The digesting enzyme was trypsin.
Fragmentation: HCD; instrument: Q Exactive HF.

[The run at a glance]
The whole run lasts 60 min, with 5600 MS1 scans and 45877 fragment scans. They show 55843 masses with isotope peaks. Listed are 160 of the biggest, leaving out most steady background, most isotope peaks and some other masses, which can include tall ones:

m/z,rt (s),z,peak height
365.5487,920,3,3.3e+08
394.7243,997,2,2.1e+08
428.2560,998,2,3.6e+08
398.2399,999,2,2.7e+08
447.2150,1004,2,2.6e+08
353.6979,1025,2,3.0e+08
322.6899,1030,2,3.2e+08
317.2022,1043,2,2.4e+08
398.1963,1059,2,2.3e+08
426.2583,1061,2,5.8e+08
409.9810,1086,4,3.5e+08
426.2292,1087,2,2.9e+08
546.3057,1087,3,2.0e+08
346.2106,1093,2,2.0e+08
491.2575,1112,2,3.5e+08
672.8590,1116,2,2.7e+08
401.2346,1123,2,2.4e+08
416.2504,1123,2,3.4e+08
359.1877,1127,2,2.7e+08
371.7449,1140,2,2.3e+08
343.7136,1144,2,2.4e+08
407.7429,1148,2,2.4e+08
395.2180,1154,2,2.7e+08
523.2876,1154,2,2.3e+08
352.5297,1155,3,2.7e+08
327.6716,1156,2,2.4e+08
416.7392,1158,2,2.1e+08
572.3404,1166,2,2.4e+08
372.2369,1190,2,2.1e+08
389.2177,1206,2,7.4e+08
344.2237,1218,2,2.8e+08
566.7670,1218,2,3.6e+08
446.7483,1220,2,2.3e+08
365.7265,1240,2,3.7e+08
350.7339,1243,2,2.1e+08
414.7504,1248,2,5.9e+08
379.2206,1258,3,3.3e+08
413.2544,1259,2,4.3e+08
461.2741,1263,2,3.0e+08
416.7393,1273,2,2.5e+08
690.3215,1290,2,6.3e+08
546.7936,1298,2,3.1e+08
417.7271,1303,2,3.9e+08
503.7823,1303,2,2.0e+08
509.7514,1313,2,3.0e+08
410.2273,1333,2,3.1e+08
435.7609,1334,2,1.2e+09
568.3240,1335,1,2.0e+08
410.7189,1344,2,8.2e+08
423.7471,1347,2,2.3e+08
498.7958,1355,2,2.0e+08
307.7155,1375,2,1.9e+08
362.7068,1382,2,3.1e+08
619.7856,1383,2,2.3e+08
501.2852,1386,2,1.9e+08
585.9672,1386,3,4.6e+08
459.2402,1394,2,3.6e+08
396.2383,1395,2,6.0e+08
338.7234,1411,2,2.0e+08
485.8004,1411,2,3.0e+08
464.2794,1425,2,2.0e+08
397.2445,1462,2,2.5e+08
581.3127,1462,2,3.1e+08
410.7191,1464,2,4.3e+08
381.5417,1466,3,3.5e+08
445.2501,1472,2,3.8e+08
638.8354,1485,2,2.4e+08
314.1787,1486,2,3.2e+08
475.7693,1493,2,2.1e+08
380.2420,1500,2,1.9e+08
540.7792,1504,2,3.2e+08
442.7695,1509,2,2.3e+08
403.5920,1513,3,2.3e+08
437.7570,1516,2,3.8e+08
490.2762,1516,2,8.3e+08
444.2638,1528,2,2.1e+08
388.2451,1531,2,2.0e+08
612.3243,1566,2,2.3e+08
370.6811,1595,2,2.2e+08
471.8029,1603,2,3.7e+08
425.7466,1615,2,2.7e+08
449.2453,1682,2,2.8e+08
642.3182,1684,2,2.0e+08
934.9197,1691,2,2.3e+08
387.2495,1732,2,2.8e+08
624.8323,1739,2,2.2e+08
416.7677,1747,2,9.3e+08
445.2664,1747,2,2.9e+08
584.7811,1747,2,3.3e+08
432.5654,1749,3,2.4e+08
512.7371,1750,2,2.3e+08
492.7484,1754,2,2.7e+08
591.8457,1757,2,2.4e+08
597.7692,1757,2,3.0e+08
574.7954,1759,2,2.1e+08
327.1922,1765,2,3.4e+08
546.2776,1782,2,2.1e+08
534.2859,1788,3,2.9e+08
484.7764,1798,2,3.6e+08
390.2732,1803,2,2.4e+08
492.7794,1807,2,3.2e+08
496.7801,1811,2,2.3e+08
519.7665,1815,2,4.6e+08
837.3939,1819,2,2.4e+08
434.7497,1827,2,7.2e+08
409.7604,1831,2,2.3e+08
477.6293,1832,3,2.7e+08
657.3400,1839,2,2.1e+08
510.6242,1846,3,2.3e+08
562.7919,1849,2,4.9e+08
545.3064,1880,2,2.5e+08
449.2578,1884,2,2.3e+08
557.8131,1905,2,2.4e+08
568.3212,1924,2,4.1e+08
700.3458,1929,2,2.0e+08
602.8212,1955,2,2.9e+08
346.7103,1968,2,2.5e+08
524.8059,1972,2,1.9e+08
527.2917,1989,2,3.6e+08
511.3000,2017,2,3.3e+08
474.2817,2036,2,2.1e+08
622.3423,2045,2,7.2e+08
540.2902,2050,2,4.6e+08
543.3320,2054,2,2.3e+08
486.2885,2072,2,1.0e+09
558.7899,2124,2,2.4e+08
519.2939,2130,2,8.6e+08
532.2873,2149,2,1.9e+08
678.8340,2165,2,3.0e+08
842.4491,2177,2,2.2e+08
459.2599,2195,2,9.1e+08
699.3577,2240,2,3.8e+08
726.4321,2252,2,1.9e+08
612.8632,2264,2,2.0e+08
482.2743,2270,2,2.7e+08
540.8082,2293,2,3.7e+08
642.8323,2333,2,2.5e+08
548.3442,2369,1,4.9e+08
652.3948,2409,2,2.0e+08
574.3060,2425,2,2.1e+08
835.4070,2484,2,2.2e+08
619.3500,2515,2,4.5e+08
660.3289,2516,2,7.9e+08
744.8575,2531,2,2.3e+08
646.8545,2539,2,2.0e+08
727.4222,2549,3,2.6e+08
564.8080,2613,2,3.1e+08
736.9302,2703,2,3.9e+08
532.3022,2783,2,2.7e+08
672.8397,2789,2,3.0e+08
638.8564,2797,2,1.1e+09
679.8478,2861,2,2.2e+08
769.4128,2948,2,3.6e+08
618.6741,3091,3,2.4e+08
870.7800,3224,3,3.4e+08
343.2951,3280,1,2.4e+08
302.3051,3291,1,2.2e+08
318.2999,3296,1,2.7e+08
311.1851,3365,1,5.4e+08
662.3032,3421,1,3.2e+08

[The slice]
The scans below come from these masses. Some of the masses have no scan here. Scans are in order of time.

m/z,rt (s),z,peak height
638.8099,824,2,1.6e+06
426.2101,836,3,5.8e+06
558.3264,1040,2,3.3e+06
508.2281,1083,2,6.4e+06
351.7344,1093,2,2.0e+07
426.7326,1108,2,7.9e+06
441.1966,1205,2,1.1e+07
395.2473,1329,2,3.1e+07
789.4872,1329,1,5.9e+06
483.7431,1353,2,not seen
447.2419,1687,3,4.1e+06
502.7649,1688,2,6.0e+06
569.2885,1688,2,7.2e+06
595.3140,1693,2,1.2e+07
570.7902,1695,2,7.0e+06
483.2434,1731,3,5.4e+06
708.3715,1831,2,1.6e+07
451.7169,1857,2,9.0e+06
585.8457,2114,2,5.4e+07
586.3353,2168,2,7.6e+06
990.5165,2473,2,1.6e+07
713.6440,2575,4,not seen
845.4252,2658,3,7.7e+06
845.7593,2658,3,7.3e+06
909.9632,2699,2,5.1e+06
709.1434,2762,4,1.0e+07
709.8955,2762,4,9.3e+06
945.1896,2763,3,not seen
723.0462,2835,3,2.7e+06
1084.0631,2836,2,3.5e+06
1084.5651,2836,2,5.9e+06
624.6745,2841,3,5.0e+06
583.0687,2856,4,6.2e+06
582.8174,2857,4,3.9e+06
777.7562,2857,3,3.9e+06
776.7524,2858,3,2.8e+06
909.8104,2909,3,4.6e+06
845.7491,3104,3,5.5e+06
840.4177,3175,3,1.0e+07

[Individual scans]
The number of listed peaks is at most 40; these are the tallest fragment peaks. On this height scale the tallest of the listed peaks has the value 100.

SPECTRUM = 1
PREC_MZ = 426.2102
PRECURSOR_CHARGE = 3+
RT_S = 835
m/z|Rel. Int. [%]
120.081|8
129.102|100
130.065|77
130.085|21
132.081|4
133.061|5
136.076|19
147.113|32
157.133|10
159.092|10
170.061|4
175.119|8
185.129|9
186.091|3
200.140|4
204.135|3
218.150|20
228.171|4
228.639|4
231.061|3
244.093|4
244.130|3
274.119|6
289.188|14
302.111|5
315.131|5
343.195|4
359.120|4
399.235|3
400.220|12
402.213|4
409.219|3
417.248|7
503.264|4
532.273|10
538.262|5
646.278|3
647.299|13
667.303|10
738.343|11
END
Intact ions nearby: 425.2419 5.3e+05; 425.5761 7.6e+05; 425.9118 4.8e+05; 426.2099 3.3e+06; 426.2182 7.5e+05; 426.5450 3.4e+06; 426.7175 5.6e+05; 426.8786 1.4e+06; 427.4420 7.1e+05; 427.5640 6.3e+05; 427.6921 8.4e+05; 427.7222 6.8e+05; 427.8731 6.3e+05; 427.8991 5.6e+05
Identified fragments: 147.113 y1 +K, 218.150 y2 +A, 289.188 y3 +A, 417.248 y4 +Q, 532.273 y5 +D, 647.299 y6 +D, 228.171 b2 +VK, 343.195 b3 +D, 129.102 y1-H2O, 130.085 y1-NH3, 200.140 y2-H2O, 399.235 y4-H2O, 400.220 y4-NH3, 315.131 int(DQA), 359.120 int(DDQ), 159.092 imm W
Candidate: VKDWTDDQAAK (confident)

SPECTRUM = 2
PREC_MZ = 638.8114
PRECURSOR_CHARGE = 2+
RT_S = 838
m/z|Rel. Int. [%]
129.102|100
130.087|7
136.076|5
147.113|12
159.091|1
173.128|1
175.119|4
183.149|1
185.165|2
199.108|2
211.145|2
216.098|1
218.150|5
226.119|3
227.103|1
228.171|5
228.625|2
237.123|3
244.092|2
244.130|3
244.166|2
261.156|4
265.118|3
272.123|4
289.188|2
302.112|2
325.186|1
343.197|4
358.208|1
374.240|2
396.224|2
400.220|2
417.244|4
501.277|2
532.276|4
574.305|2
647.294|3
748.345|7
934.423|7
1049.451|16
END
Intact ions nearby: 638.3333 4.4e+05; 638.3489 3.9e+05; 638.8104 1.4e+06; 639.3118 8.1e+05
The same neutral mass as scan 1, at another charge and at about the same time. Shared peaks include scan 1's b2, b3, y1, y2, y3, y4, y5 and y6.
Identified fragments: 147.113 y1 +K, 218.150 y2 +A, 289.188 y3 +A, 417.244 y4 +Q, 532.276 y5 +D, 647.294 y6 +D, 748.345 y7 +T, 934.423 y8 +W, 1049.451 y9 +D, 228.171 b2 +VK, 343.197 b3 +D, 129.102 y1-H2O, 130.087 y1-NH3, 400.220 y4-NH3, 211.145 b2-NH3, 325.186 b3-H2O, 159.091 imm W
Candidate: VKDWTDDQAAK (confident)

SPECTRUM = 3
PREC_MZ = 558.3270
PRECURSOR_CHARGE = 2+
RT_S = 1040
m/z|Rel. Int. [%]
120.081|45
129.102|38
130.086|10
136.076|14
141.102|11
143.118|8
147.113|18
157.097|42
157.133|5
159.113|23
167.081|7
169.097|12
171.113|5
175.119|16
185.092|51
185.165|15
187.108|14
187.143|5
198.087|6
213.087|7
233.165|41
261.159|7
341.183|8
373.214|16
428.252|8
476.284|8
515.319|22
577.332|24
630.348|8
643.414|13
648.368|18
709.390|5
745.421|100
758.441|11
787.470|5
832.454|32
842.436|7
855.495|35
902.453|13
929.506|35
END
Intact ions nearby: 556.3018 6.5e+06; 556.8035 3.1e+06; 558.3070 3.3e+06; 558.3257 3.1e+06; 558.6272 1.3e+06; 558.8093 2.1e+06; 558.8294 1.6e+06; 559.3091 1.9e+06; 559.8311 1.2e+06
Identified fragments: no assignments
Candidate: none found
Some peaks fit a peptide that may have been co-isolated: VSPSPATTLSR (2+, m/z 558.31): 175.119 y1, 187.108 b2, 476.284 y4, 577.332 y5, 648.368 y6, 745.421 y7, 832.454 y8, 929.506 y9

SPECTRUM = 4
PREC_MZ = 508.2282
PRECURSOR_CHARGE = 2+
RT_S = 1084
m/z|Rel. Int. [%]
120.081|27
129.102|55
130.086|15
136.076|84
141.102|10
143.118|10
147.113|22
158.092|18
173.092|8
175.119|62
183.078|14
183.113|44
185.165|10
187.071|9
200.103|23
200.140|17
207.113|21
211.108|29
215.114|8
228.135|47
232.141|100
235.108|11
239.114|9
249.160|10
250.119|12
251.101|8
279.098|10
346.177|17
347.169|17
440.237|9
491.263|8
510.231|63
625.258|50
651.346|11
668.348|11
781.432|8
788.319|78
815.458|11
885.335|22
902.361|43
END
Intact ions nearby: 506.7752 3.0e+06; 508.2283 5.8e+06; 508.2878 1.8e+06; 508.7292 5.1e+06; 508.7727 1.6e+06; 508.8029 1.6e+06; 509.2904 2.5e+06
Identified fragments: 175.119 y1 +R, 232.141 y2 +G, 347.169 y3 +D, 510.231 y4 +Y, 625.258 y5 +D, 788.319 y6 +Y, 902.361 y7 +N, 228.135 b2 +IN, 158.092 y1-NH3, 215.114 y2-NH3, 885.335 y7-NH3, 211.108 b2-NH3, 200.140 a2, 251.101 int(YD-CO), 279.098 int(YD), 136.076 imm Y
Candidate: INYDYDGR (confident)

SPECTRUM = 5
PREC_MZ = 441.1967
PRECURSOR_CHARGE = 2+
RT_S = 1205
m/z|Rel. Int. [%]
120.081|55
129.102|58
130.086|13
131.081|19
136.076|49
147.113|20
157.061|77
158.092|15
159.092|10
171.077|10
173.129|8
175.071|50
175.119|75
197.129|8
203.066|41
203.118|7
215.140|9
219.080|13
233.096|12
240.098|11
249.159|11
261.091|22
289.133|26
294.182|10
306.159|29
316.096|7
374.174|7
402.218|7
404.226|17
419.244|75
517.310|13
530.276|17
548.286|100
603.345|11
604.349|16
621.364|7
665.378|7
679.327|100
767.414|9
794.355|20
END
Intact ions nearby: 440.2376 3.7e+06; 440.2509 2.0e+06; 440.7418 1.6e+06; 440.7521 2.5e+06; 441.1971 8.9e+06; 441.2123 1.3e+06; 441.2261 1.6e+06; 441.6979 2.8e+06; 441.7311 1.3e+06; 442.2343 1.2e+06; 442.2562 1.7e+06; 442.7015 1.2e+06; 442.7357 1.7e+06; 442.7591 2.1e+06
Identified fragments: 175.119 y1 +R, 306.159 y2 +M, 419.244 y3 +I, 548.286 y4 +E, 679.327 y5 +M, 794.355 y6 +D, 203.066 b2 +SD, 158.092 y1-NH3, 289.133 y2-NH3, 402.218 y3-NH3, 530.276 y4-H2O, 316.096 b3-H2O, 175.071 a2, 233.096 int(ME-CO), 261.091 int(ME), 374.174 int(MEI)
Candidate: SDMEIMR (confident)

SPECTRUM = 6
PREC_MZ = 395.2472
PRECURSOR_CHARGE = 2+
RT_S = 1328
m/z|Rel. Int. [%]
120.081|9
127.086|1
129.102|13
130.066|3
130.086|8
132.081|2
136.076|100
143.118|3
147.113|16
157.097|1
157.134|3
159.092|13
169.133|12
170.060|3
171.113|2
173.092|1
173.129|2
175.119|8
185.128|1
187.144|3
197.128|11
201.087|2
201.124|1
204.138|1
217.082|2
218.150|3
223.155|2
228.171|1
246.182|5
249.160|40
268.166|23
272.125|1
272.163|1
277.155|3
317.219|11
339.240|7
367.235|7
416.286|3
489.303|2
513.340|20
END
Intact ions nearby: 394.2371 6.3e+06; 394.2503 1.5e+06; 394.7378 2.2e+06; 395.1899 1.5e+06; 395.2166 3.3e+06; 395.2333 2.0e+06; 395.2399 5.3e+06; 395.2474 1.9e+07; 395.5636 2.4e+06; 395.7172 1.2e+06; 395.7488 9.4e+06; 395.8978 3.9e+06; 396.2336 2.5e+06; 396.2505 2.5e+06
Identified fragments: 147.113 y1 +K, 246.182 y2 +V, 317.219 y3 +A, 416.286 y4 +V, 513.340 y5 +P, 277.155 b2 +YL, 129.102 y1-H2O, 130.086 y1-NH3, 228.171 y2-H2O, 249.160 a2, 143.118 int(VA-CO), 169.133 int(PV-CO), 171.113 int(VA), 197.128 int(PV), 268.166 int(PVA), 367.235 int(PVAV), 136.076 imm Y
Candidate: YLPVAVK (confident)

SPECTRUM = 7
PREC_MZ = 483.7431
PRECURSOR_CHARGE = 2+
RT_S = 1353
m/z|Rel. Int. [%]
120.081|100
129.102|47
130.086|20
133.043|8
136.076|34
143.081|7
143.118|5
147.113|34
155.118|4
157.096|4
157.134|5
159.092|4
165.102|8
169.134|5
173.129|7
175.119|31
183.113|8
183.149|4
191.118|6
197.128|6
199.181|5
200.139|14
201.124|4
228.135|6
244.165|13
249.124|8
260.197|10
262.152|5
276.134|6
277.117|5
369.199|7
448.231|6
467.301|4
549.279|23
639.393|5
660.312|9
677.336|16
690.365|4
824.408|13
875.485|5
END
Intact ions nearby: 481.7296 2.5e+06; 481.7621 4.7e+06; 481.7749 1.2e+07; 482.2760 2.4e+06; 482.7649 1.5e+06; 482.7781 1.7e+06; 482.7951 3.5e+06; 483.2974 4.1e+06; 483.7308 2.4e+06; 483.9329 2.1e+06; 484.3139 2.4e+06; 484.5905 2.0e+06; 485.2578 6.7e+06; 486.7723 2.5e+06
Identified fragments: 175.119 y1 +R, 262.152 y2 +S, 448.231 y3 +W, 549.279 y4 +T, 677.336 y5 +Q, 824.408 y6 +F, 143.081 b2 +AA, 660.312 y5-NH3, 276.134 int(FQ), 120.081 imm F, 159.092 imm W
Candidate: AAFQTWSR (confident)

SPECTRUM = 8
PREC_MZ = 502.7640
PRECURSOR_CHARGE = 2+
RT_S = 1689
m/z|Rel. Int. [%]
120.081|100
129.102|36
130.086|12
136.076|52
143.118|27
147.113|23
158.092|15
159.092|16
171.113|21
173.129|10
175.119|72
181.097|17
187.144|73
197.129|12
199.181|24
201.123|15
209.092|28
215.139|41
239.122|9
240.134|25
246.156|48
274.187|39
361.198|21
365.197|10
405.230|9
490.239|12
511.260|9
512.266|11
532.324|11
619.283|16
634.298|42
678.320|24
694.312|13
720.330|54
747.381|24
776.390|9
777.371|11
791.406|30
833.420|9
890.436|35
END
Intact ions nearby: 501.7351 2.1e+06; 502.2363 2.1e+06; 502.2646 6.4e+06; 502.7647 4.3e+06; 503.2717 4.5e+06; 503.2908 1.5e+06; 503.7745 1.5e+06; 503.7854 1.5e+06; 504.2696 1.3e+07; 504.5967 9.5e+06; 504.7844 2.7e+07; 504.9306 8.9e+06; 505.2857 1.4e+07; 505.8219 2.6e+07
Identified fragments: 175.119 y1 +R, 274.187 y2 +V, 405.230 y3 +M, 634.298 y5 +ND, 747.381 y6 +I, 158.092 y1-NH3, 240.134 b3-H2O
Candidate: GSLINDMVR (confident)

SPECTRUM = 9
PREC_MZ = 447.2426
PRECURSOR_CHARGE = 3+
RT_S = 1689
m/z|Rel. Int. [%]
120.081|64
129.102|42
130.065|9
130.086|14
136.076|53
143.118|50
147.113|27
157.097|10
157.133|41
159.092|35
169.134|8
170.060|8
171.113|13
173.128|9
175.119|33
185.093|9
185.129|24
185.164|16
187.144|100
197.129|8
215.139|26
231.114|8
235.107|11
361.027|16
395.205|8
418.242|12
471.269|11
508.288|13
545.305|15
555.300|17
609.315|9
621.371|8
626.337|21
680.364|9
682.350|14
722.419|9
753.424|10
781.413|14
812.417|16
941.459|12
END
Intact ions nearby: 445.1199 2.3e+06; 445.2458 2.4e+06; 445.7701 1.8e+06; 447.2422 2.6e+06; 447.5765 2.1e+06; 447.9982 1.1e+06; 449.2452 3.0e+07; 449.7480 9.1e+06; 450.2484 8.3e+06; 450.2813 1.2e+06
Identified fragments: 175.119 y1 +R, 418.242 y4 +SGV, 555.300 y5 +H, 626.337 y6 +A, 812.417 y7 +W, 941.459 y8 +E, 215.139 b2 +TL, 609.315 y6-NH3, 197.129 b2-H2O, 187.144 a2, 159.092 imm W
Candidate: TLALEWAHSGVR (confident)

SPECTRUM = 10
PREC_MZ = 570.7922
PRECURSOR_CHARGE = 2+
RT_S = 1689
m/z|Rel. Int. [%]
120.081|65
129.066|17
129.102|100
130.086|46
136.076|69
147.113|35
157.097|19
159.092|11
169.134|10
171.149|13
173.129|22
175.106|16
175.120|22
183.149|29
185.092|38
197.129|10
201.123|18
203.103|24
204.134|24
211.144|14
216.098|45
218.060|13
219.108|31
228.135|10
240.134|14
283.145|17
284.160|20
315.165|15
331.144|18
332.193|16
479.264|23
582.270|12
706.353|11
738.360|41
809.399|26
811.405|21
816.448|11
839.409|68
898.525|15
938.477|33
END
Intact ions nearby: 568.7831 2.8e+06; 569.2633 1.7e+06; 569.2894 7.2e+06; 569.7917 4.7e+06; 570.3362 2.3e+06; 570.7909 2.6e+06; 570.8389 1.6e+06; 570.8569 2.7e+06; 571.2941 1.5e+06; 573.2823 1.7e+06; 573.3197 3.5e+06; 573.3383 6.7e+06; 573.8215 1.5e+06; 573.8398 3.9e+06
Identified fragments: 147.113 y1 +K, 204.134 y2 +G, 332.193 y3 +Q, 479.264 y4 +F, 809.399 y7 +GC[Carbamidomethyl]I, 216.098 b2 +TN, 129.102 y1-H2O, 130.086 y1-NH3, 315.165 y3-NH3, 331.144 int(IGC[Carbamidomethyl]), 120.081 imm F
Candidate: TNIGC[Carbamidomethyl]IFQGK picked at isotope +3 (confident)

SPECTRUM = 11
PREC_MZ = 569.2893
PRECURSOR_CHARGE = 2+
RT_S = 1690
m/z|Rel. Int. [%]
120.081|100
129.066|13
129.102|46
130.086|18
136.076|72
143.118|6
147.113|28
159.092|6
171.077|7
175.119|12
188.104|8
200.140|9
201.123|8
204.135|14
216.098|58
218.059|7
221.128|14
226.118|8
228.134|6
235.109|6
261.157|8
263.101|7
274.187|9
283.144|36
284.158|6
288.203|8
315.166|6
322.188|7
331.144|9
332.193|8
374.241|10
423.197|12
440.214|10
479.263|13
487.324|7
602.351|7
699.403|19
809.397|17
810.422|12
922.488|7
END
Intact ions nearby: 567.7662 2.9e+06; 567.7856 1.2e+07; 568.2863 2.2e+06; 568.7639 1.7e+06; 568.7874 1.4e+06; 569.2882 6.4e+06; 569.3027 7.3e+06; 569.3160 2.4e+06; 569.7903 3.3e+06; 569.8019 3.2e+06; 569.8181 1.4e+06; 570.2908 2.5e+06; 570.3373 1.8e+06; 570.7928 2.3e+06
Identified fragments: 147.113 y1 +K, 204.135 y2 +G, 332.193 y3 +Q, 479.263 y4 +F, 809.397 y7 +GC[Carbamidomethyl]I, 922.488 y8 +I, 216.098 b2 +TN, 129.102 y1-H2O, 130.086 y1-NH3, 315.166 y3-NH3, 188.104 a2, 200.140 int(NI-CO), 218.059 int(GC[Carbamidomethyl]), 228.134 int(NI), 331.144 int(IGC[Carbamidomethyl]), 120.081 imm F
Candidate: TNIGC[Carbamidomethyl]IFQGK (confident)

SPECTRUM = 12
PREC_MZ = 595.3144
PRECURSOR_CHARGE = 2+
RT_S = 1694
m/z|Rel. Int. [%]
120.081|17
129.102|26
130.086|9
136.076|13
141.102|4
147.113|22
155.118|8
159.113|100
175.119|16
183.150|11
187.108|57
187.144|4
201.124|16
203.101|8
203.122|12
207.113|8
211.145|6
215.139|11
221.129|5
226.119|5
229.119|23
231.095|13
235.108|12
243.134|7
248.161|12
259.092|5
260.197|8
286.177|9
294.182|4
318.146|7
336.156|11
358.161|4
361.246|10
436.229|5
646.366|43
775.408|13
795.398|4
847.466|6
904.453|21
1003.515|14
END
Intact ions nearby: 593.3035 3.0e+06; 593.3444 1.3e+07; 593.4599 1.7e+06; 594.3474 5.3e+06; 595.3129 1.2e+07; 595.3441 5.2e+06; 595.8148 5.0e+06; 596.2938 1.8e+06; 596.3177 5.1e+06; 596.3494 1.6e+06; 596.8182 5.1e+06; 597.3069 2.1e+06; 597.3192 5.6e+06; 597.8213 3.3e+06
Identified fragments: 175.119 y1 +R, 436.229 y3 +FN, 646.366 y5 +PL, 775.408 y6 +E, 904.453 y7 +E, 1003.515 y8 +V, 187.108 b2 +SV, 286.177 b3 +V, 159.113 a2, 183.150 int(PL-CO), 201.124 int(VE-CO), 211.145 int(PL), 229.119 int(VE), 259.092 int(EE), 358.161 int(VEE), 120.081 imm F
Candidate: SVVEEPLFNR (confident)

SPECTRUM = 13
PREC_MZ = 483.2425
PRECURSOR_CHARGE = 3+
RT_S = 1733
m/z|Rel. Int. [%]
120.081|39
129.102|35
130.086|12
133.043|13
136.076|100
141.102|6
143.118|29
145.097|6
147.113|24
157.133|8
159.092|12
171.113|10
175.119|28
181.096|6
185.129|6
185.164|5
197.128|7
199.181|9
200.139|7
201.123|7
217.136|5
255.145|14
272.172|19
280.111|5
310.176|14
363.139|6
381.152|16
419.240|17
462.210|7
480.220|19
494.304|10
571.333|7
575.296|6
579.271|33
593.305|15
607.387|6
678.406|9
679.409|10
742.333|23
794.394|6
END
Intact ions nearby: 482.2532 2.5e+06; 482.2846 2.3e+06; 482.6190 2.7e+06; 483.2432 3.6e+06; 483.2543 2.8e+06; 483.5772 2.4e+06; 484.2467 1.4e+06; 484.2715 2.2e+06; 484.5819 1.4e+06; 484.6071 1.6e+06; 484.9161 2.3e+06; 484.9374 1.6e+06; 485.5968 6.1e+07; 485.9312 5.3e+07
Identified fragments: 175.119 y1 +R, 272.172 y2 +P, 419.240 y3 +F, 579.271 y4 +C[Carbamidomethyl], 742.333 y5 +Y, 381.152 b3 +ENH, 480.220 b4 +V, 593.305 b5 +I, 255.145 y2-NH3, 363.139 b3-H2O, 462.210 b4-H2O, 575.296 b5-H2O, 120.081 imm F, 133.043 imm C(cam), 136.076 imm Y
Candidate: ENHVIIYC[Carbamidomethyl]FPR (confident)

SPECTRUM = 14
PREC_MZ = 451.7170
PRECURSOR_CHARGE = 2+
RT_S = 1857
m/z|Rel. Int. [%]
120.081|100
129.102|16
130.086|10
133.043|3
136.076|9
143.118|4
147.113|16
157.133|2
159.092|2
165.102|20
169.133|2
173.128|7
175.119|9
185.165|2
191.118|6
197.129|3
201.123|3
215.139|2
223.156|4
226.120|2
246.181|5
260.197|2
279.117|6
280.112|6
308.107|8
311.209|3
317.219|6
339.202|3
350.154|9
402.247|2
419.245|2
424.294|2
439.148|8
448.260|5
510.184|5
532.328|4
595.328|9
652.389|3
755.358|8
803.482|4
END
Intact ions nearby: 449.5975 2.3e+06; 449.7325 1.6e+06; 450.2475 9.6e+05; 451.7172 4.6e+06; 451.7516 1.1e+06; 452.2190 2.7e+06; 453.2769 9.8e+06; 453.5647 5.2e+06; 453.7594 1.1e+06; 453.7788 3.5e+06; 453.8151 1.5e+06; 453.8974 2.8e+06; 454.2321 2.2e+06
Identified fragments: 147.113 y1 +K, 246.181 y2 +V, 317.219 y3 +A, 448.260 y4 +M, 595.328 y5 +F, 755.358 y6 +C[Carbamidomethyl], 308.107 b2 +FC[Carbamidomethyl], 129.102 y1-H2O, 130.086 y1-NH3, 280.112 a2, 279.117 int(FM), 350.154 int(FMA), 439.148 int(C[Carbamidomethyl]FM), 510.184 int(C[Carbamidomethyl]FMA), 120.081 imm F, 133.043 imm C(cam)
Candidate: FC[Carbamidomethyl]FMAVK (confident)

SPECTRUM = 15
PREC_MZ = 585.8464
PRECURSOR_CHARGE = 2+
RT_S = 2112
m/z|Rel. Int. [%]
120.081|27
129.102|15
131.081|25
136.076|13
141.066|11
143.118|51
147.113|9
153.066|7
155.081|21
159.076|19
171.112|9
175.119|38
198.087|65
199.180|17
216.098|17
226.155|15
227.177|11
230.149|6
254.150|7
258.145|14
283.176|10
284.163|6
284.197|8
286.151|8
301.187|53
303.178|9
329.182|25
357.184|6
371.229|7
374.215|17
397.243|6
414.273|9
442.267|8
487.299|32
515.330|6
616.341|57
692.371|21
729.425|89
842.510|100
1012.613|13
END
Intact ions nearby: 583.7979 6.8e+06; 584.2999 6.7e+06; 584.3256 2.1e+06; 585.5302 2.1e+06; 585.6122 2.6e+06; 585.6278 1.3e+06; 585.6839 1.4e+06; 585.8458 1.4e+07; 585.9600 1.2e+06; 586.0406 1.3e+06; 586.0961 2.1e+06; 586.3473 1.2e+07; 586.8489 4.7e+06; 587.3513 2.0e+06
Identified fragments: 175.119 y1 +R, 303.178 y2 +Q, 374.215 y3 +A, 487.299 y4 +L, 616.341 y5 +E, 729.425 y6 +L, 842.510 y7 +L, 1012.613 y9 +GI, 159.076 b2 +AS, 216.098 b3 +G, 329.182 b4 +I, 442.267 b5 +L, 286.151 y2-NH3, 141.066 b2-H2O, 198.087 b3-H2O, 131.081 a2, 301.187 a4, 414.273 a5, 143.118 int(GI-CO), 171.112 int(GI), 199.180 int(IL-CO), 227.177 int(IL), 258.145 int(SGI), 284.197 int(GIL), 371.229 int(SGIL)
Candidate: ASGILLELAQR (confident)

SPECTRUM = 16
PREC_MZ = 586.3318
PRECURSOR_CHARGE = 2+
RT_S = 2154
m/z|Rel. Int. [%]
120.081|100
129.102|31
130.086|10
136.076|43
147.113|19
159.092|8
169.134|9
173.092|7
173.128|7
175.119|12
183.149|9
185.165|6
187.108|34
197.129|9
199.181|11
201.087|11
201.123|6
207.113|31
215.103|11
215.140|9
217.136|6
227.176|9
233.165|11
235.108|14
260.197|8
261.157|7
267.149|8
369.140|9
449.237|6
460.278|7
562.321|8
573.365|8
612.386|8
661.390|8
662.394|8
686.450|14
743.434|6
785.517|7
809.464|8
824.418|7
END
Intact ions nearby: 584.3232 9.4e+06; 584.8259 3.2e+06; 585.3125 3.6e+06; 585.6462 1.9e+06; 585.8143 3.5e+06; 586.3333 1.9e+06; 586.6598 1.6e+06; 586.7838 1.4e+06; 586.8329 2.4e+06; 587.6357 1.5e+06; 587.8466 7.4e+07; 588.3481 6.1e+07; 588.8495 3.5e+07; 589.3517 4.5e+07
Identified fragments: 147.113 y1 +K, 260.197 y2 +L, 460.278 y4 +AE, 573.365 y5 +L, 686.450 y6 +L, 785.517 y7 +V, 129.102 y1-H2O, 130.086 y1-NH3, 369.140 b4-H2O
Candidate: EGAEVLLAELK (probable)

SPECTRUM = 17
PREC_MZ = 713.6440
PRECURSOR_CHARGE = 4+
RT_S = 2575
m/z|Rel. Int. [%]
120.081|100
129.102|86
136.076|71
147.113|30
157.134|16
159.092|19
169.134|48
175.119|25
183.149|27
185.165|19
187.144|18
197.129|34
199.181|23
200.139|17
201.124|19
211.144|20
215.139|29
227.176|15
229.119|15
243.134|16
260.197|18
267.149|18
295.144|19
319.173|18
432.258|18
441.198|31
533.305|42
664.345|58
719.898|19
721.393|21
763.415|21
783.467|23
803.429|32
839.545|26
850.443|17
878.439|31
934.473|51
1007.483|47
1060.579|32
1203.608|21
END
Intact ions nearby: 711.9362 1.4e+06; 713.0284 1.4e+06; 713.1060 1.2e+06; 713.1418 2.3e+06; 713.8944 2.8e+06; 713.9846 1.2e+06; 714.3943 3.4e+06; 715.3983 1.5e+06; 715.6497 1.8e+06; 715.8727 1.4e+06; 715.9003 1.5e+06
Identified fragments: 147.113 y1 +K, 260.197 y2 +L, 719.898 y13(2+), 200.139 b2 +AK, 783.467 b7, 129.102 y1-H2O, 850.443 b16-NH3(2+), 120.081 imm F
Candidate: AKDLLLEIGTEEVPAHFM[Oxidation]PGILAQLK picked at isotope +2 (possible)

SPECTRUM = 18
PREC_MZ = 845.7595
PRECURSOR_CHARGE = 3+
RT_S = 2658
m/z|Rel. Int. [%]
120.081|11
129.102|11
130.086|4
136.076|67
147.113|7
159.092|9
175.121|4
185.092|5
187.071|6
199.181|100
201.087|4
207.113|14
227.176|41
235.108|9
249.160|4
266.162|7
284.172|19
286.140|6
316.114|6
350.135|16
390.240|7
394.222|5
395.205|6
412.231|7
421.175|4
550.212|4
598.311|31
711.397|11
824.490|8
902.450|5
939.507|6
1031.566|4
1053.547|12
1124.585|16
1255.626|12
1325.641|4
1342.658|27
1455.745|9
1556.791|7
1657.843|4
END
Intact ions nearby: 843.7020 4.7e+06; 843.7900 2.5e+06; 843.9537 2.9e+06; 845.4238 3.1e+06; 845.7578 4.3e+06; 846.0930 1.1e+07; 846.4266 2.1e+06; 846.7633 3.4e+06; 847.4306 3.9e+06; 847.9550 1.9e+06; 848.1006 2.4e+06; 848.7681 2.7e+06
Identified fragments: 147.113 y1 +K, 284.172 y2 +H, 412.231 y3 +Q, 598.311 y4 +W, 711.397 y5 +I, 939.507 y7 +DL, 1053.547 y8 +N, 1124.585 y9 +A, 1255.626 y10 +M, 1342.658 y11 +S, 1455.745 y12 +L, 1556.791 y13 +T, 1657.843 y14 +T, 227.176 b2 +LI, 390.240 b3 +Y, 129.102 y1-H2O, 130.086 y1-NH3, 266.162 y2-H2O, 394.222 y3-H2O, 395.205 y3-NH3, 1325.641 y11-NH3, 199.181 a2, 187.071 int(AD), 201.087 int(AE), 207.113 int(YA-CO), 235.108 int(YA), 316.114 int(DAE), 350.135 int(YAD), 421.175 int(YADA), 136.076 imm Y, 159.092 imm W
Candidate: LIYADAETTTLSMANDLIWQHK picked at isotope +1 (confident)

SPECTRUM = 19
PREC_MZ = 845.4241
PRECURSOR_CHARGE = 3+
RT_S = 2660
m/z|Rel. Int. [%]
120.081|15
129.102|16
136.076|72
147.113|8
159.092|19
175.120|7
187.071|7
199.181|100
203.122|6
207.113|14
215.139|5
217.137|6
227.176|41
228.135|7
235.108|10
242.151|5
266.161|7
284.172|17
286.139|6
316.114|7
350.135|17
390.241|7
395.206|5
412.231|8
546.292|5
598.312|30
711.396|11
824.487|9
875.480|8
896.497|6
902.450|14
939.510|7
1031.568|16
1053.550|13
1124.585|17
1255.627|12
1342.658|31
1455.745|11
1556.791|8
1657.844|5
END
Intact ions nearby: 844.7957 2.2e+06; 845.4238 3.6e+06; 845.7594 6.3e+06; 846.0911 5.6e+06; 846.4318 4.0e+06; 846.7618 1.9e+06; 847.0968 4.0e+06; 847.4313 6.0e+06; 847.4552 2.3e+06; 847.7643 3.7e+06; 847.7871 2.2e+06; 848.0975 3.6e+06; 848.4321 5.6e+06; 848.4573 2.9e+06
Identified fragments: 147.113 y1 +K, 284.172 y2 +H, 412.231 y3 +Q, 598.312 y4 +W, 711.396 y5 +I, 824.487 y6 +L, 939.510 y7 +D, 1053.550 y8 +N, 1124.585 y9 +A, 1255.627 y10 +M, 1342.658 y11 +S, 1455.745 y12 +L, 1556.791 y13 +T, 1657.844 y14 +T, 227.176 b2 +LI, 390.241 b3 +Y, 129.102 y1-H2O, 266.161 y2-H2O, 395.206 y3-NH3, 199.181 a2, 187.071 int(AD), 207.113 int(YA-CO), 215.139 int(TL), 235.108 int(YA), 316.114 int(DAE), 350.135 int(YAD), 136.076 imm Y, 159.092 imm W
Candidate: LIYADAETTTLSMANDLIWQHK (confident)

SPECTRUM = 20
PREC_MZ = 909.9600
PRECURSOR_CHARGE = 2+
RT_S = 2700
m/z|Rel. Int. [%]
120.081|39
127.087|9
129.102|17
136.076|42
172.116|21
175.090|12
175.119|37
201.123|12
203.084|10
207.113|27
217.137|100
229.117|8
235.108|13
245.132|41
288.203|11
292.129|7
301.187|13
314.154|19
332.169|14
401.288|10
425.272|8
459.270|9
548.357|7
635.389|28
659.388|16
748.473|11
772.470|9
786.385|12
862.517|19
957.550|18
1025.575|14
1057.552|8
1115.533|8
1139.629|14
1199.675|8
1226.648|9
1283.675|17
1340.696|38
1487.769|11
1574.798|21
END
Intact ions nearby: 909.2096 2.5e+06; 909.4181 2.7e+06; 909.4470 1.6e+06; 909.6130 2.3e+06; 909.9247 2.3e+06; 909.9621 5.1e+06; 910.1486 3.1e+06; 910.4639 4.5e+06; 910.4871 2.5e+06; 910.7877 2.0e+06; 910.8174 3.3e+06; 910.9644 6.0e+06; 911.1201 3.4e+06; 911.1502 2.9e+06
Identified fragments: 175.119 y1 +R, 288.203 y2 +I, 401.288 y3 +L, 548.357 y4 +F, 635.389 y5 +S, 748.473 y6 +I, 862.517 y7 +N, 1025.575 y8 +Y, 1139.629 y9 +N, 1226.648 y10 +S, 1283.675 y11 +G, 1340.696 y12 +G, 1487.769 y13 +F, 1574.798 y14 +S, 245.132 b2 +MI, 314.154 b3-H2O, 217.137 a2, 201.123 int(IS), 207.113 int(SF-CO), 235.108 int(SF), 292.129 int(SFG), 120.081 imm F, 136.076 imm Y
Candidate: MISFGGSNYNISFLIR (confident)

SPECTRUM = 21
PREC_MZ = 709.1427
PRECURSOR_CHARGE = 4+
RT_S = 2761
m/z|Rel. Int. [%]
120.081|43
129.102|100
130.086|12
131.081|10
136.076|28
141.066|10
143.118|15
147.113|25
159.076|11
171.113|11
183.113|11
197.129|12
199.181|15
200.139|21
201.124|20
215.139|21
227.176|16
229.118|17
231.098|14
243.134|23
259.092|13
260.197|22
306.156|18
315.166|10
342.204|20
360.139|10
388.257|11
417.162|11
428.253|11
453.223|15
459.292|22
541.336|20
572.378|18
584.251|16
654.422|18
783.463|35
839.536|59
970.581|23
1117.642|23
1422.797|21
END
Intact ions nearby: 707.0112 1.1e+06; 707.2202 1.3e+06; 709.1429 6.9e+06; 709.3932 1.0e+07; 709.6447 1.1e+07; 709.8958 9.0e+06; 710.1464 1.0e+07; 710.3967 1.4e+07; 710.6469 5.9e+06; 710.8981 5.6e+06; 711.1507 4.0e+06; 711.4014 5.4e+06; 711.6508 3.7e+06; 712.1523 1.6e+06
Identified fragments: 147.113 y1 +K, 260.197 y2 +L, 388.257 y3 +Q, 459.292 y4 +A, 572.378 y5 +L, 839.536 y8 +PGI, 970.581 y9 +M, 1117.642 y10 +F, 1422.797 y13 +PAH, 200.139 b2 +AK, 315.166 b3 +D, 428.253 b4 +L, 541.336 b5 +L, 654.422 b6 +L, 783.463 b7 +E, 129.102 y1-H2O, 130.086 y1-NH3, 183.113 b2-NH3, 131.081 int(GT-CO), 141.066 int(GT-H2O), 143.118 int(IG-CO), 159.076 int(GT), 171.113 int(IG), 197.129 int(VP), 199.181 int(LL-CO), 201.124 int(DL-CO), 215.139 int(LE-CO), 227.176 int(LL), 229.118 int(DL), 231.098 int(TE), 243.134 int(LE), 259.092 int(EE), 306.156 int(PAH), 342.204 int(DLL), 360.139 int(TEE), 417.162 int(GTEE), 453.223 int(PAHF), 120.081 imm F
Candidate: AKDLLLEIGTEEVPAHFMPGILAQLK (confident)

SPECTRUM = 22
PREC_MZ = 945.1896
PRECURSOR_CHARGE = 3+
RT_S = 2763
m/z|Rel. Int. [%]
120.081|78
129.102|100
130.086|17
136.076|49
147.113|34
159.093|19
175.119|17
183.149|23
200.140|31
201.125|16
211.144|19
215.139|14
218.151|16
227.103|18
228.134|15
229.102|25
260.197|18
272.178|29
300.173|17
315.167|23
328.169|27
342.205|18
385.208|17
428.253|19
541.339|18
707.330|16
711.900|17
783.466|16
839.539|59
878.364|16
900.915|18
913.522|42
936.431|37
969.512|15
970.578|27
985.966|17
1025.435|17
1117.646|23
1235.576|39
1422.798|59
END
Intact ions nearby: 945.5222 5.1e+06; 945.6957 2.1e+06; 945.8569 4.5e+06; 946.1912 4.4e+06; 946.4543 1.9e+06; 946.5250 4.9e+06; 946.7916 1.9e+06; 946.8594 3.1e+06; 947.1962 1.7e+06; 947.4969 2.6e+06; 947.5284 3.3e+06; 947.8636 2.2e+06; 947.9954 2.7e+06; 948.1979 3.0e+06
Same neutral mass as scan 21, at another charge and at about the same time. The peaks in common include that scan's b5, b7, y1, y2, y8, y9, y10 and y13.
Identified fragments: 147.113 y1 +K, 260.197 y2 +L, 839.539 y8, 970.578 y9 +M, 1117.646 y10 +F, 1422.798 y13 +PAH, 711.900 y13(2+), 969.512 y18(2+), 200.140 b2 +AK, 315.167 b3 +D, 428.253 b4 +L, 541.339 b5 +L, 783.466 b7 +LE, 129.102 y1-H2O, 130.086 y1-NH3, 229.102 int(MP), 342.205 int(DLL), 120.081 imm F
Candidate: AKDLLLEIGTEEVPAHFMPGILAQLK (probable)

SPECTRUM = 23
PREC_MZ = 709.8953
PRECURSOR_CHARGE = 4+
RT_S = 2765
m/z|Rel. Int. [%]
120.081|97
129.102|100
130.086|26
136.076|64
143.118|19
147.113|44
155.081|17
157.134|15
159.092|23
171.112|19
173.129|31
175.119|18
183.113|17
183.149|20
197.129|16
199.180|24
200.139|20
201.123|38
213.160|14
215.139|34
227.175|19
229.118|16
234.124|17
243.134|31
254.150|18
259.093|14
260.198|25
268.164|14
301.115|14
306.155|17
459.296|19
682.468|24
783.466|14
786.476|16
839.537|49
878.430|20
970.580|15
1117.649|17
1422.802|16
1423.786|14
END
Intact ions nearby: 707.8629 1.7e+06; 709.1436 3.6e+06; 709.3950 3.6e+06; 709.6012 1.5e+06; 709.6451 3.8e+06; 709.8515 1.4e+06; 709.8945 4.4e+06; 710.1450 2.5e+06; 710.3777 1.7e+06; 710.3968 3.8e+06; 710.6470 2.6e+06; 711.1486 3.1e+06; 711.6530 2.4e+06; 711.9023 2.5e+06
Identified fragments: 147.113 y1 +K, 260.198 y2 +L, 459.296 y4 +AQ, 839.537 y8, 970.580 y9 +M, 1117.649 y10 +F, 1422.802 y13 +PAH, 200.139 b2 +AK, 783.466 b7, 129.102 y1-H2O, 130.086 y1-NH3, 183.113 b2-NH3, 306.155 int(PAH), 120.081 imm F
Candidate: AKDLLLEIGTEEVPAHFMPGILAQLK picked at isotope +3 (probable)

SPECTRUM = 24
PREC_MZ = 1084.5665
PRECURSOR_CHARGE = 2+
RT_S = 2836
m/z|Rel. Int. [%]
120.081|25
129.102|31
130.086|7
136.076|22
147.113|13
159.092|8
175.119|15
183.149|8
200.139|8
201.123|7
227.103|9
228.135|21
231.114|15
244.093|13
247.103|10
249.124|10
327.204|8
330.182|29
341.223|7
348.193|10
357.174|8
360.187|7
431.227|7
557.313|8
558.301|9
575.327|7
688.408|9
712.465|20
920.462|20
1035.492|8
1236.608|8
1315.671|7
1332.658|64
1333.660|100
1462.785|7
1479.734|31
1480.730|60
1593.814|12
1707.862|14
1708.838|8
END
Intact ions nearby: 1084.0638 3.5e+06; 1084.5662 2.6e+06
Identified fragments: 175.119 y1 +R, 920.462 y9, 1035.492 y10 +D, 1332.658 y13 +PSL, 1479.734 y14 +F, 249.124 b2 +FT, 348.193 b3 +V, 575.327 b5 +LN, 688.408 b6 +I, 231.114 b2-H2O, 330.182 b3-H2O, 557.313 b5-H2O, 558.301 b5-NH3, 327.204 int(VLN), 120.081 imm F, 1333.660 y13 13C, 1480.730 y14 13C
Candidate: FTVLNIFPSLDTGVC[Carbamidomethyl]AASVR picked at isotope +1 (probable)

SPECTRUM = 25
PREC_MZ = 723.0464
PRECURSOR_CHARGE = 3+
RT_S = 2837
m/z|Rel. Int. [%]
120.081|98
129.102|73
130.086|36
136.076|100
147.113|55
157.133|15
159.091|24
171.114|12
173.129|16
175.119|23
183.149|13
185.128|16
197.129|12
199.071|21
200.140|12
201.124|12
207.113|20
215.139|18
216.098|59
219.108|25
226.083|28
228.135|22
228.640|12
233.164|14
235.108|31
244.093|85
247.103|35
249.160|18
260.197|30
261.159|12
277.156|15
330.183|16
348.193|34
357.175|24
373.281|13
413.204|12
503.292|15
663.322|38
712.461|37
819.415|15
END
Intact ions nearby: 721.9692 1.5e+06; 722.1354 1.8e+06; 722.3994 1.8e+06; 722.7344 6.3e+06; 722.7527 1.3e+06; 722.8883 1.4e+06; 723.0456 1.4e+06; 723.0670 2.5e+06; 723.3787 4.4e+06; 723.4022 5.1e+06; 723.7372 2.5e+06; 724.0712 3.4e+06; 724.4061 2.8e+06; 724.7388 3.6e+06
Identified fragments: 175.119 y1 +R, 503.292 y5, 663.322 y6 +C[Carbamidomethyl], 819.415 y8 +GV, 348.193 b3 +FTV, 330.183 b3-H2O, 413.204 int(PSLD), 120.081 imm F
Candidate: FTVLNIFPSLDTGVC[Carbamidomethyl]AASVR (probable)

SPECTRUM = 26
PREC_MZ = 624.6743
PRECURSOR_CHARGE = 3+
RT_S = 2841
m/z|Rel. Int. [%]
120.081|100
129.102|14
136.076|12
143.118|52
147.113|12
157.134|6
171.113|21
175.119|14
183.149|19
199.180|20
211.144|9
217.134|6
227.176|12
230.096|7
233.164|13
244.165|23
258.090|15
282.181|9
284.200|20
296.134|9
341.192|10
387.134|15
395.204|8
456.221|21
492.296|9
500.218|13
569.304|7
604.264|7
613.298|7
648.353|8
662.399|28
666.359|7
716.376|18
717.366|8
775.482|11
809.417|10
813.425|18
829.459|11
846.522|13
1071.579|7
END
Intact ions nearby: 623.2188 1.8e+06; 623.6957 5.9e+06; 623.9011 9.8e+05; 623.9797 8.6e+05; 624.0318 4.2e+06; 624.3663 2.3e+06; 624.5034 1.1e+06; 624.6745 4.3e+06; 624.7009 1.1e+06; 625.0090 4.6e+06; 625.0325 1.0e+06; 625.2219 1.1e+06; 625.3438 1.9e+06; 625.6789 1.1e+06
Identified fragments: 147.113 y1 +K, 341.192 y3 +GH, 456.221 y4 +N[Deamidated], 569.304 y5 +L, 716.376 y6 +F, 829.459 y7 +I, 1071.579 y9 +EL, 171.113 b2 +GL, 284.200 b3 +I, 129.102 y1-H2O, 143.118 a2, 199.180 int(LI-CO), 227.176 int(LI), 230.096 int(PC[Carbamidomethyl]-CO), 258.090 int(PC[Carbamidomethyl]), 387.134 int(PC[Carbamidomethyl]E), 500.218 int(PC[Carbamidomethyl]EL), 613.298 int(PC[Carbamidomethyl]ELI), 120.081 imm F
Candidate: GLIIFPC[Carbamidomethyl]ELIFLN[Deamidated]GHK (confident)

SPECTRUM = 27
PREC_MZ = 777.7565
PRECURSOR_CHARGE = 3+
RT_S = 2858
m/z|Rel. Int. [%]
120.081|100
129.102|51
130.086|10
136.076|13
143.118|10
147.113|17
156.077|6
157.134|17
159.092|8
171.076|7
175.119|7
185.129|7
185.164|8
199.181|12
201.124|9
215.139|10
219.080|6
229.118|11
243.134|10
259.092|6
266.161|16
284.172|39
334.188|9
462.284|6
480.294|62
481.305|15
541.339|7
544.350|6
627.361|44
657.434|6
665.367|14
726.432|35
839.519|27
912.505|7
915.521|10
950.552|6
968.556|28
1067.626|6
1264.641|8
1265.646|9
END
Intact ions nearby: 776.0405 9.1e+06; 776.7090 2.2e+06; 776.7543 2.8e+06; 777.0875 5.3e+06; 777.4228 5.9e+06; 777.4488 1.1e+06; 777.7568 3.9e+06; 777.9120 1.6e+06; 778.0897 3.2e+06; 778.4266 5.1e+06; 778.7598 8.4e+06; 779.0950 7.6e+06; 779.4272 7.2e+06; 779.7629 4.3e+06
Identified fragments: 147.113 y1 +K, 284.172 y2 +H, 480.294 y4 +PV, 627.361 y5 +F, 726.432 y6 +V, 839.519 y7 +I, 968.556 y8 +E, 1067.626 y9 +V, 185.129 b2 +AL, 541.339 b5 +KDI, 912.505 b8 +IEE, 129.102 y1-H2O, 130.086 y1-NH3, 266.161 y2-H2O, 462.284 y4-H2O, 950.552 y8-H2O, 157.134 a2, 201.124 int(DI-CO), 215.139 int(IE-CO), 229.118 int(DI), 243.134 int(IE), 259.092 int(EE), 334.188 int(PVH), 120.081 imm F
Candidate: ALKDIIEEFSDVEIVFPVHK picked at isotope +3 (confident)

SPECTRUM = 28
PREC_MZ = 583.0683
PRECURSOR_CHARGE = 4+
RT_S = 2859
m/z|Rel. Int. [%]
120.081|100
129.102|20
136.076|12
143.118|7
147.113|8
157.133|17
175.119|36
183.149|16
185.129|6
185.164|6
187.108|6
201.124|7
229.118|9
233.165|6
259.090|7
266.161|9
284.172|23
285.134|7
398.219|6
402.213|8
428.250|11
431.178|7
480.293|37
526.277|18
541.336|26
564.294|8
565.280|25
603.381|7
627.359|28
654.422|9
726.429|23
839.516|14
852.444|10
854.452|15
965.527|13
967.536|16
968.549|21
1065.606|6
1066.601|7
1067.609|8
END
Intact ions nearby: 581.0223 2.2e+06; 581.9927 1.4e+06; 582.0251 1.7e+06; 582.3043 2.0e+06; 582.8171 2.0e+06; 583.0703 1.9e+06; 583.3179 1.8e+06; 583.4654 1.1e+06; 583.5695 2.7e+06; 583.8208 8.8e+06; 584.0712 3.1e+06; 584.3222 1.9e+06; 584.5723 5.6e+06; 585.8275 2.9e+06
Identified fragments: 147.113 y1 +K, 284.172 y2 +H, 480.293 y4 +PV, 627.359 y5 +F, 726.429 y6 +V, 839.516 y7 +I, 968.549 y8 +E, 185.129 b2 +AL, 428.250 b4 +KD, 541.336 b5 +I, 654.422 b6 +I, 129.102 y1-H2O, 266.161 y2-H2O, 157.133 a2, 201.124 int(DI-CO), 229.118 int(DI), 259.090 int(EE), 431.178 int(SDVE), 120.081 imm F
Candidate: ALKDIIEEFSDVEIVFPVHK picked at isotope +1 (confident)

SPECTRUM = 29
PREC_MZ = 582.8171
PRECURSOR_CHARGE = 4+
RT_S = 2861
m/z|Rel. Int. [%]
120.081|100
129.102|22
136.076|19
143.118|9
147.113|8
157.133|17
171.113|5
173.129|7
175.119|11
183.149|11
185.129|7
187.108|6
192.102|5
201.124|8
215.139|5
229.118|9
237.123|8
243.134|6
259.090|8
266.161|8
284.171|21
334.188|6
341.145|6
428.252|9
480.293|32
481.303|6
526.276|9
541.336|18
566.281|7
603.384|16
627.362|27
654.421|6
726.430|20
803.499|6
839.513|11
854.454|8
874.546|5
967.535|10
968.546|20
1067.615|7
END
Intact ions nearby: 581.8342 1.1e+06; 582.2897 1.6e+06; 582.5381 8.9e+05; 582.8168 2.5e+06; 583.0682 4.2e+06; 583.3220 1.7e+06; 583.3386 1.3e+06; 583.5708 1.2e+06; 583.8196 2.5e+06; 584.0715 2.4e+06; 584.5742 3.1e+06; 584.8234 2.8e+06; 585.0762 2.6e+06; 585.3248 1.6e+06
Identified fragments: 147.113 y1 +K, 284.171 y2 +H, 480.293 y4 +PV, 627.362 y5 +F, 726.430 y6 +V, 839.513 y7 +I, 185.129 b2 +AL, 428.252 b4 +KD, 541.336 b5 +I, 654.421 b6 +I, 129.102 y1-H2O, 266.161 y2-H2O, 157.133 a2, 201.124 int(DI-CO), 215.139 int(IE-CO), 229.118 int(DI), 243.134 int(IE), 334.188 int(PVH), 120.081 imm F
Candidate: ALKDIIEEFSDVEIVFPVHK (confident)

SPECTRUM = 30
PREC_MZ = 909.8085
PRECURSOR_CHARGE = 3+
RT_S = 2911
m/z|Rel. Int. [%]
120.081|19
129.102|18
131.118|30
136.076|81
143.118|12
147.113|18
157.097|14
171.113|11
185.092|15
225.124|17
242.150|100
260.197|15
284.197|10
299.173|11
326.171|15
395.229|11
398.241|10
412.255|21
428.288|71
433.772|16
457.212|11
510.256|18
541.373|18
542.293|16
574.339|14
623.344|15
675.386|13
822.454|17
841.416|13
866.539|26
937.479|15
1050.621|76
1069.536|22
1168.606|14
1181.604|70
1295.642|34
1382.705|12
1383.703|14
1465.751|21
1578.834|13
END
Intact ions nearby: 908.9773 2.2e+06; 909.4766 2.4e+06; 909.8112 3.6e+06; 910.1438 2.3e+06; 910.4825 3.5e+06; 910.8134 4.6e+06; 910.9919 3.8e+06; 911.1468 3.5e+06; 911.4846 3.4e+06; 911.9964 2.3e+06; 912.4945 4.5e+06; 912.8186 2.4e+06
Identified fragments: 147.113 y1 +K, 260.197 y2 +I, 428.288 y4 +PA, 541.373 y5 +I, 866.539 y8 +PLD, 433.772 y8(2+), 1050.621 y10 +PS, 542.293 b5, 1069.536 b10, 1168.606 b11 +V, 1382.705 b13 +VD, 129.102 y1-H2O, 299.173 int(GIQ), 326.171 int(PLD), 395.229 int(PSPL), 457.212 int(PMLD), 510.256 int(PSPLD), 623.344 int(PSPLDI), 136.076 imm Y, 1383.703 b13 13C
Candidate: DKGIQPMLDAVVDYMPSPLDIPAIK picked at isotope +1 (probable)

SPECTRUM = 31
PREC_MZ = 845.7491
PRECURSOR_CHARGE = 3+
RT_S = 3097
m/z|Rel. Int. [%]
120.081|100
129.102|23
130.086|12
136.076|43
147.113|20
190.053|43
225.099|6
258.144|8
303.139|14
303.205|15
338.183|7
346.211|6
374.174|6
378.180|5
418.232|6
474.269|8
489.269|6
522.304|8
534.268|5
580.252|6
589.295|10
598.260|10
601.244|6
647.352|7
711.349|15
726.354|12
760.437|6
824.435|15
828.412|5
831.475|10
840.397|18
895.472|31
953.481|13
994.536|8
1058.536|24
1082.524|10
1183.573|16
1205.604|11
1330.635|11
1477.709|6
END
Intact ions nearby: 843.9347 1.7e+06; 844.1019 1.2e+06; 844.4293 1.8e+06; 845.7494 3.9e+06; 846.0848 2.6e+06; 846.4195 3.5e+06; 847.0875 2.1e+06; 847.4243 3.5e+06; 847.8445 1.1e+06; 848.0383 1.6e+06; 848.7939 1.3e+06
Identified fragments: 147.113 y1 +K, 346.211 y3 +AQ, 474.269 y4 +Q, 589.295 y5 +D, 726.354 y6 +H, 840.397 y7 +N, 953.481 y8 +L, 1082.524 y9 +E, 1183.573 y10 +T, 1330.635 y11 +F, 1477.709 y12 +F, 190.053 b1 +[Acetyl]-M[Oxidation], 303.139 b2 +I, 374.174 b3 +A, 598.260 b5 +SH, 711.349 b6 +L, 824.435 b7 +L, 895.472 b8 +A, 1058.536 b9 +Y, 1205.604 b10 +F, 129.102 y1-H2O, 130.086 y1-NH3, 258.144 y2-NH3, 534.268 b5-CH4SO, 580.252 b5-H2O, 647.352 b6-CH4SO, 760.437 b7-CH4SO, 831.475 b8-CH4SO, 994.536 b9-CH4SO, 225.099 int(SH), 338.183 int(SHL), 120.081 imm F, 136.076 imm Y
Candidate: [Acetyl]-M[Oxidation]IASHLLAYFFTELNHDQAQK (confident)

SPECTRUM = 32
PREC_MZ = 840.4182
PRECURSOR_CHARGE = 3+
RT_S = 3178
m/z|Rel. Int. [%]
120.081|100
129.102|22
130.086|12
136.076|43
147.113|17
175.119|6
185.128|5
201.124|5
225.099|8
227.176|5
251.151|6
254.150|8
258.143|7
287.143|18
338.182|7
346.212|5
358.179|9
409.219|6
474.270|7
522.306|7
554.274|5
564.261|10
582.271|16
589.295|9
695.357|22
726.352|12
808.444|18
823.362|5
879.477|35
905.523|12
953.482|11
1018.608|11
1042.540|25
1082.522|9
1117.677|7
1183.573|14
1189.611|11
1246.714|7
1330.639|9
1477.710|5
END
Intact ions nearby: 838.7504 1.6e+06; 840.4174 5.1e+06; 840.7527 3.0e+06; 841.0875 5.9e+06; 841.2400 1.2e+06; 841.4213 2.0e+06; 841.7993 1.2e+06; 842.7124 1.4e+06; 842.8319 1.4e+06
Relative to scan 31, the neutral mass is about 15.99 Da lighter. Shared peaks include scan 31's y4, y5, y6, y8, y9, y10, y11 and y12. Moved by the same mass: that scan's b2 to 287.143, b3 to 358.179, b5 to 582.271, b6 to 695.357, b7 to 808.444.
Identified fragments: 147.113 y1 +K, 346.212 y3 +AQ, 474.270 y4 +Q, 589.295 y5 +D, 726.352 y6 +H, 953.482 y8 +LN, 1082.522 y9 +E, 1183.573 y10 +T, 1330.639 y11 +F, 1477.710 y12 +F, 287.143 b2 +[Acetyl]-MI, 358.179 b3 +A, 582.271 b5 +SH, 695.357 b6 +L, 808.444 b7 +L, 879.477 b8 +A, 1042.540 b9 +Y, 1189.611 b10 +F, 129.102 y1-H2O, 130.086 y1-NH3, 258.143 y2-NH3, 564.261 b5-H2O, 554.274 a5, 185.128 int(IA), 225.099 int(SH), 227.176 int(LL), 251.151 int(HL), 338.182 int(SHL), 409.219 int(IASH), 120.081 imm F, 136.076 imm Y
Candidate: [Acetyl]-MIASHLLAYFFTELNHDQAQK (confident)
Probably mixed in: GTLYEVIYQLVGGLR (2+, m/z 840.97): 175.119 y1, 905.523 y8, 1018.608 y9, 1117.677 y10, 1246.714 y11

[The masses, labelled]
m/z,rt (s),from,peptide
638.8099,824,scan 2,VKDWTDDQAAK
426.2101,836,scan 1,VKDWTDDQAAK
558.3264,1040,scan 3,unlabelled
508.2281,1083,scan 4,INYDYDGR
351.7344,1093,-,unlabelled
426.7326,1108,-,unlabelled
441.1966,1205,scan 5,SDMEIMR
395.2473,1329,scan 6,YLPVAVK
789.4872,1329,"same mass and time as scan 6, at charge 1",YLPVAVK
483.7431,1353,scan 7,AAFQTWSR
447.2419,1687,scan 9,TLALEWAHSGVR
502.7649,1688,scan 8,GSLINDMVR
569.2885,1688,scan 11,TNIGC[Carbamidomethyl]IFQGK
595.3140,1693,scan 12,SVVEEPLFNR
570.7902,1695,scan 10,TNIGC[Carbamidomethyl]IFQGK picked at isotope +3
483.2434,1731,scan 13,ENHVIIYC[Carbamidomethyl]FPR
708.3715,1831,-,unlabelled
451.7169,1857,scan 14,FC[Carbamidomethyl]FMAVK
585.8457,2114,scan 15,ASGILLELAQR
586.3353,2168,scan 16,EGAEVLLAELK
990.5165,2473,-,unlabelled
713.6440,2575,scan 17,AKDLLLEIGTEEVPAHFM[Oxidation]PGILAQLK picked at isotope +2 (uncertain)
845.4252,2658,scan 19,LIYADAETTTLSMANDLIWQHK
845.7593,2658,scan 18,LIYADAETTTLSMANDLIWQHK picked at isotope +1
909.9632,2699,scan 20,MISFGGSNYNISFLIR
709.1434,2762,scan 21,AKDLLLEIGTEEVPAHFMPGILAQLK
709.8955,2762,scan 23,AKDLLLEIGTEEVPAHFMPGILAQLK picked at isotope +3
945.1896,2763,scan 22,AKDLLLEIGTEEVPAHFMPGILAQLK
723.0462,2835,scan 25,FTVLNIFPSLDTGVC[Carbamidomethyl]AASVR
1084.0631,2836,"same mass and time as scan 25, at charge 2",FTVLNIFPSLDTGVC[Carbamidomethyl]AASVR
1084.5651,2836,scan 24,FTVLNIFPSLDTGVC[Carbamidomethyl]AASVR picked at isotope +1
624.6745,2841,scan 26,GLIIFPC[Carbamidomethyl]ELIFLN[Deamidated]GHK
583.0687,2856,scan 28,ALKDIIEEFSDVEIVFPVHK picked at isotope +1
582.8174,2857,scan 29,ALKDIIEEFSDVEIVFPVHK
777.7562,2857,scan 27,ALKDIIEEFSDVEIVFPVHK picked at isotope +3
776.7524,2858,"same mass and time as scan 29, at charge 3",ALKDIIEEFSDVEIVFPVHK
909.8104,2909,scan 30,DKGIQPMLDAVVDYMPSPLDIPAIK picked at isotope +1
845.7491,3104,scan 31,[Acetyl]-M[Oxidation]IASHLLAYFFTELNHDQAQK
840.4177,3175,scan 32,[Acetyl]-MIASHLLAYFFTELNHDQAQK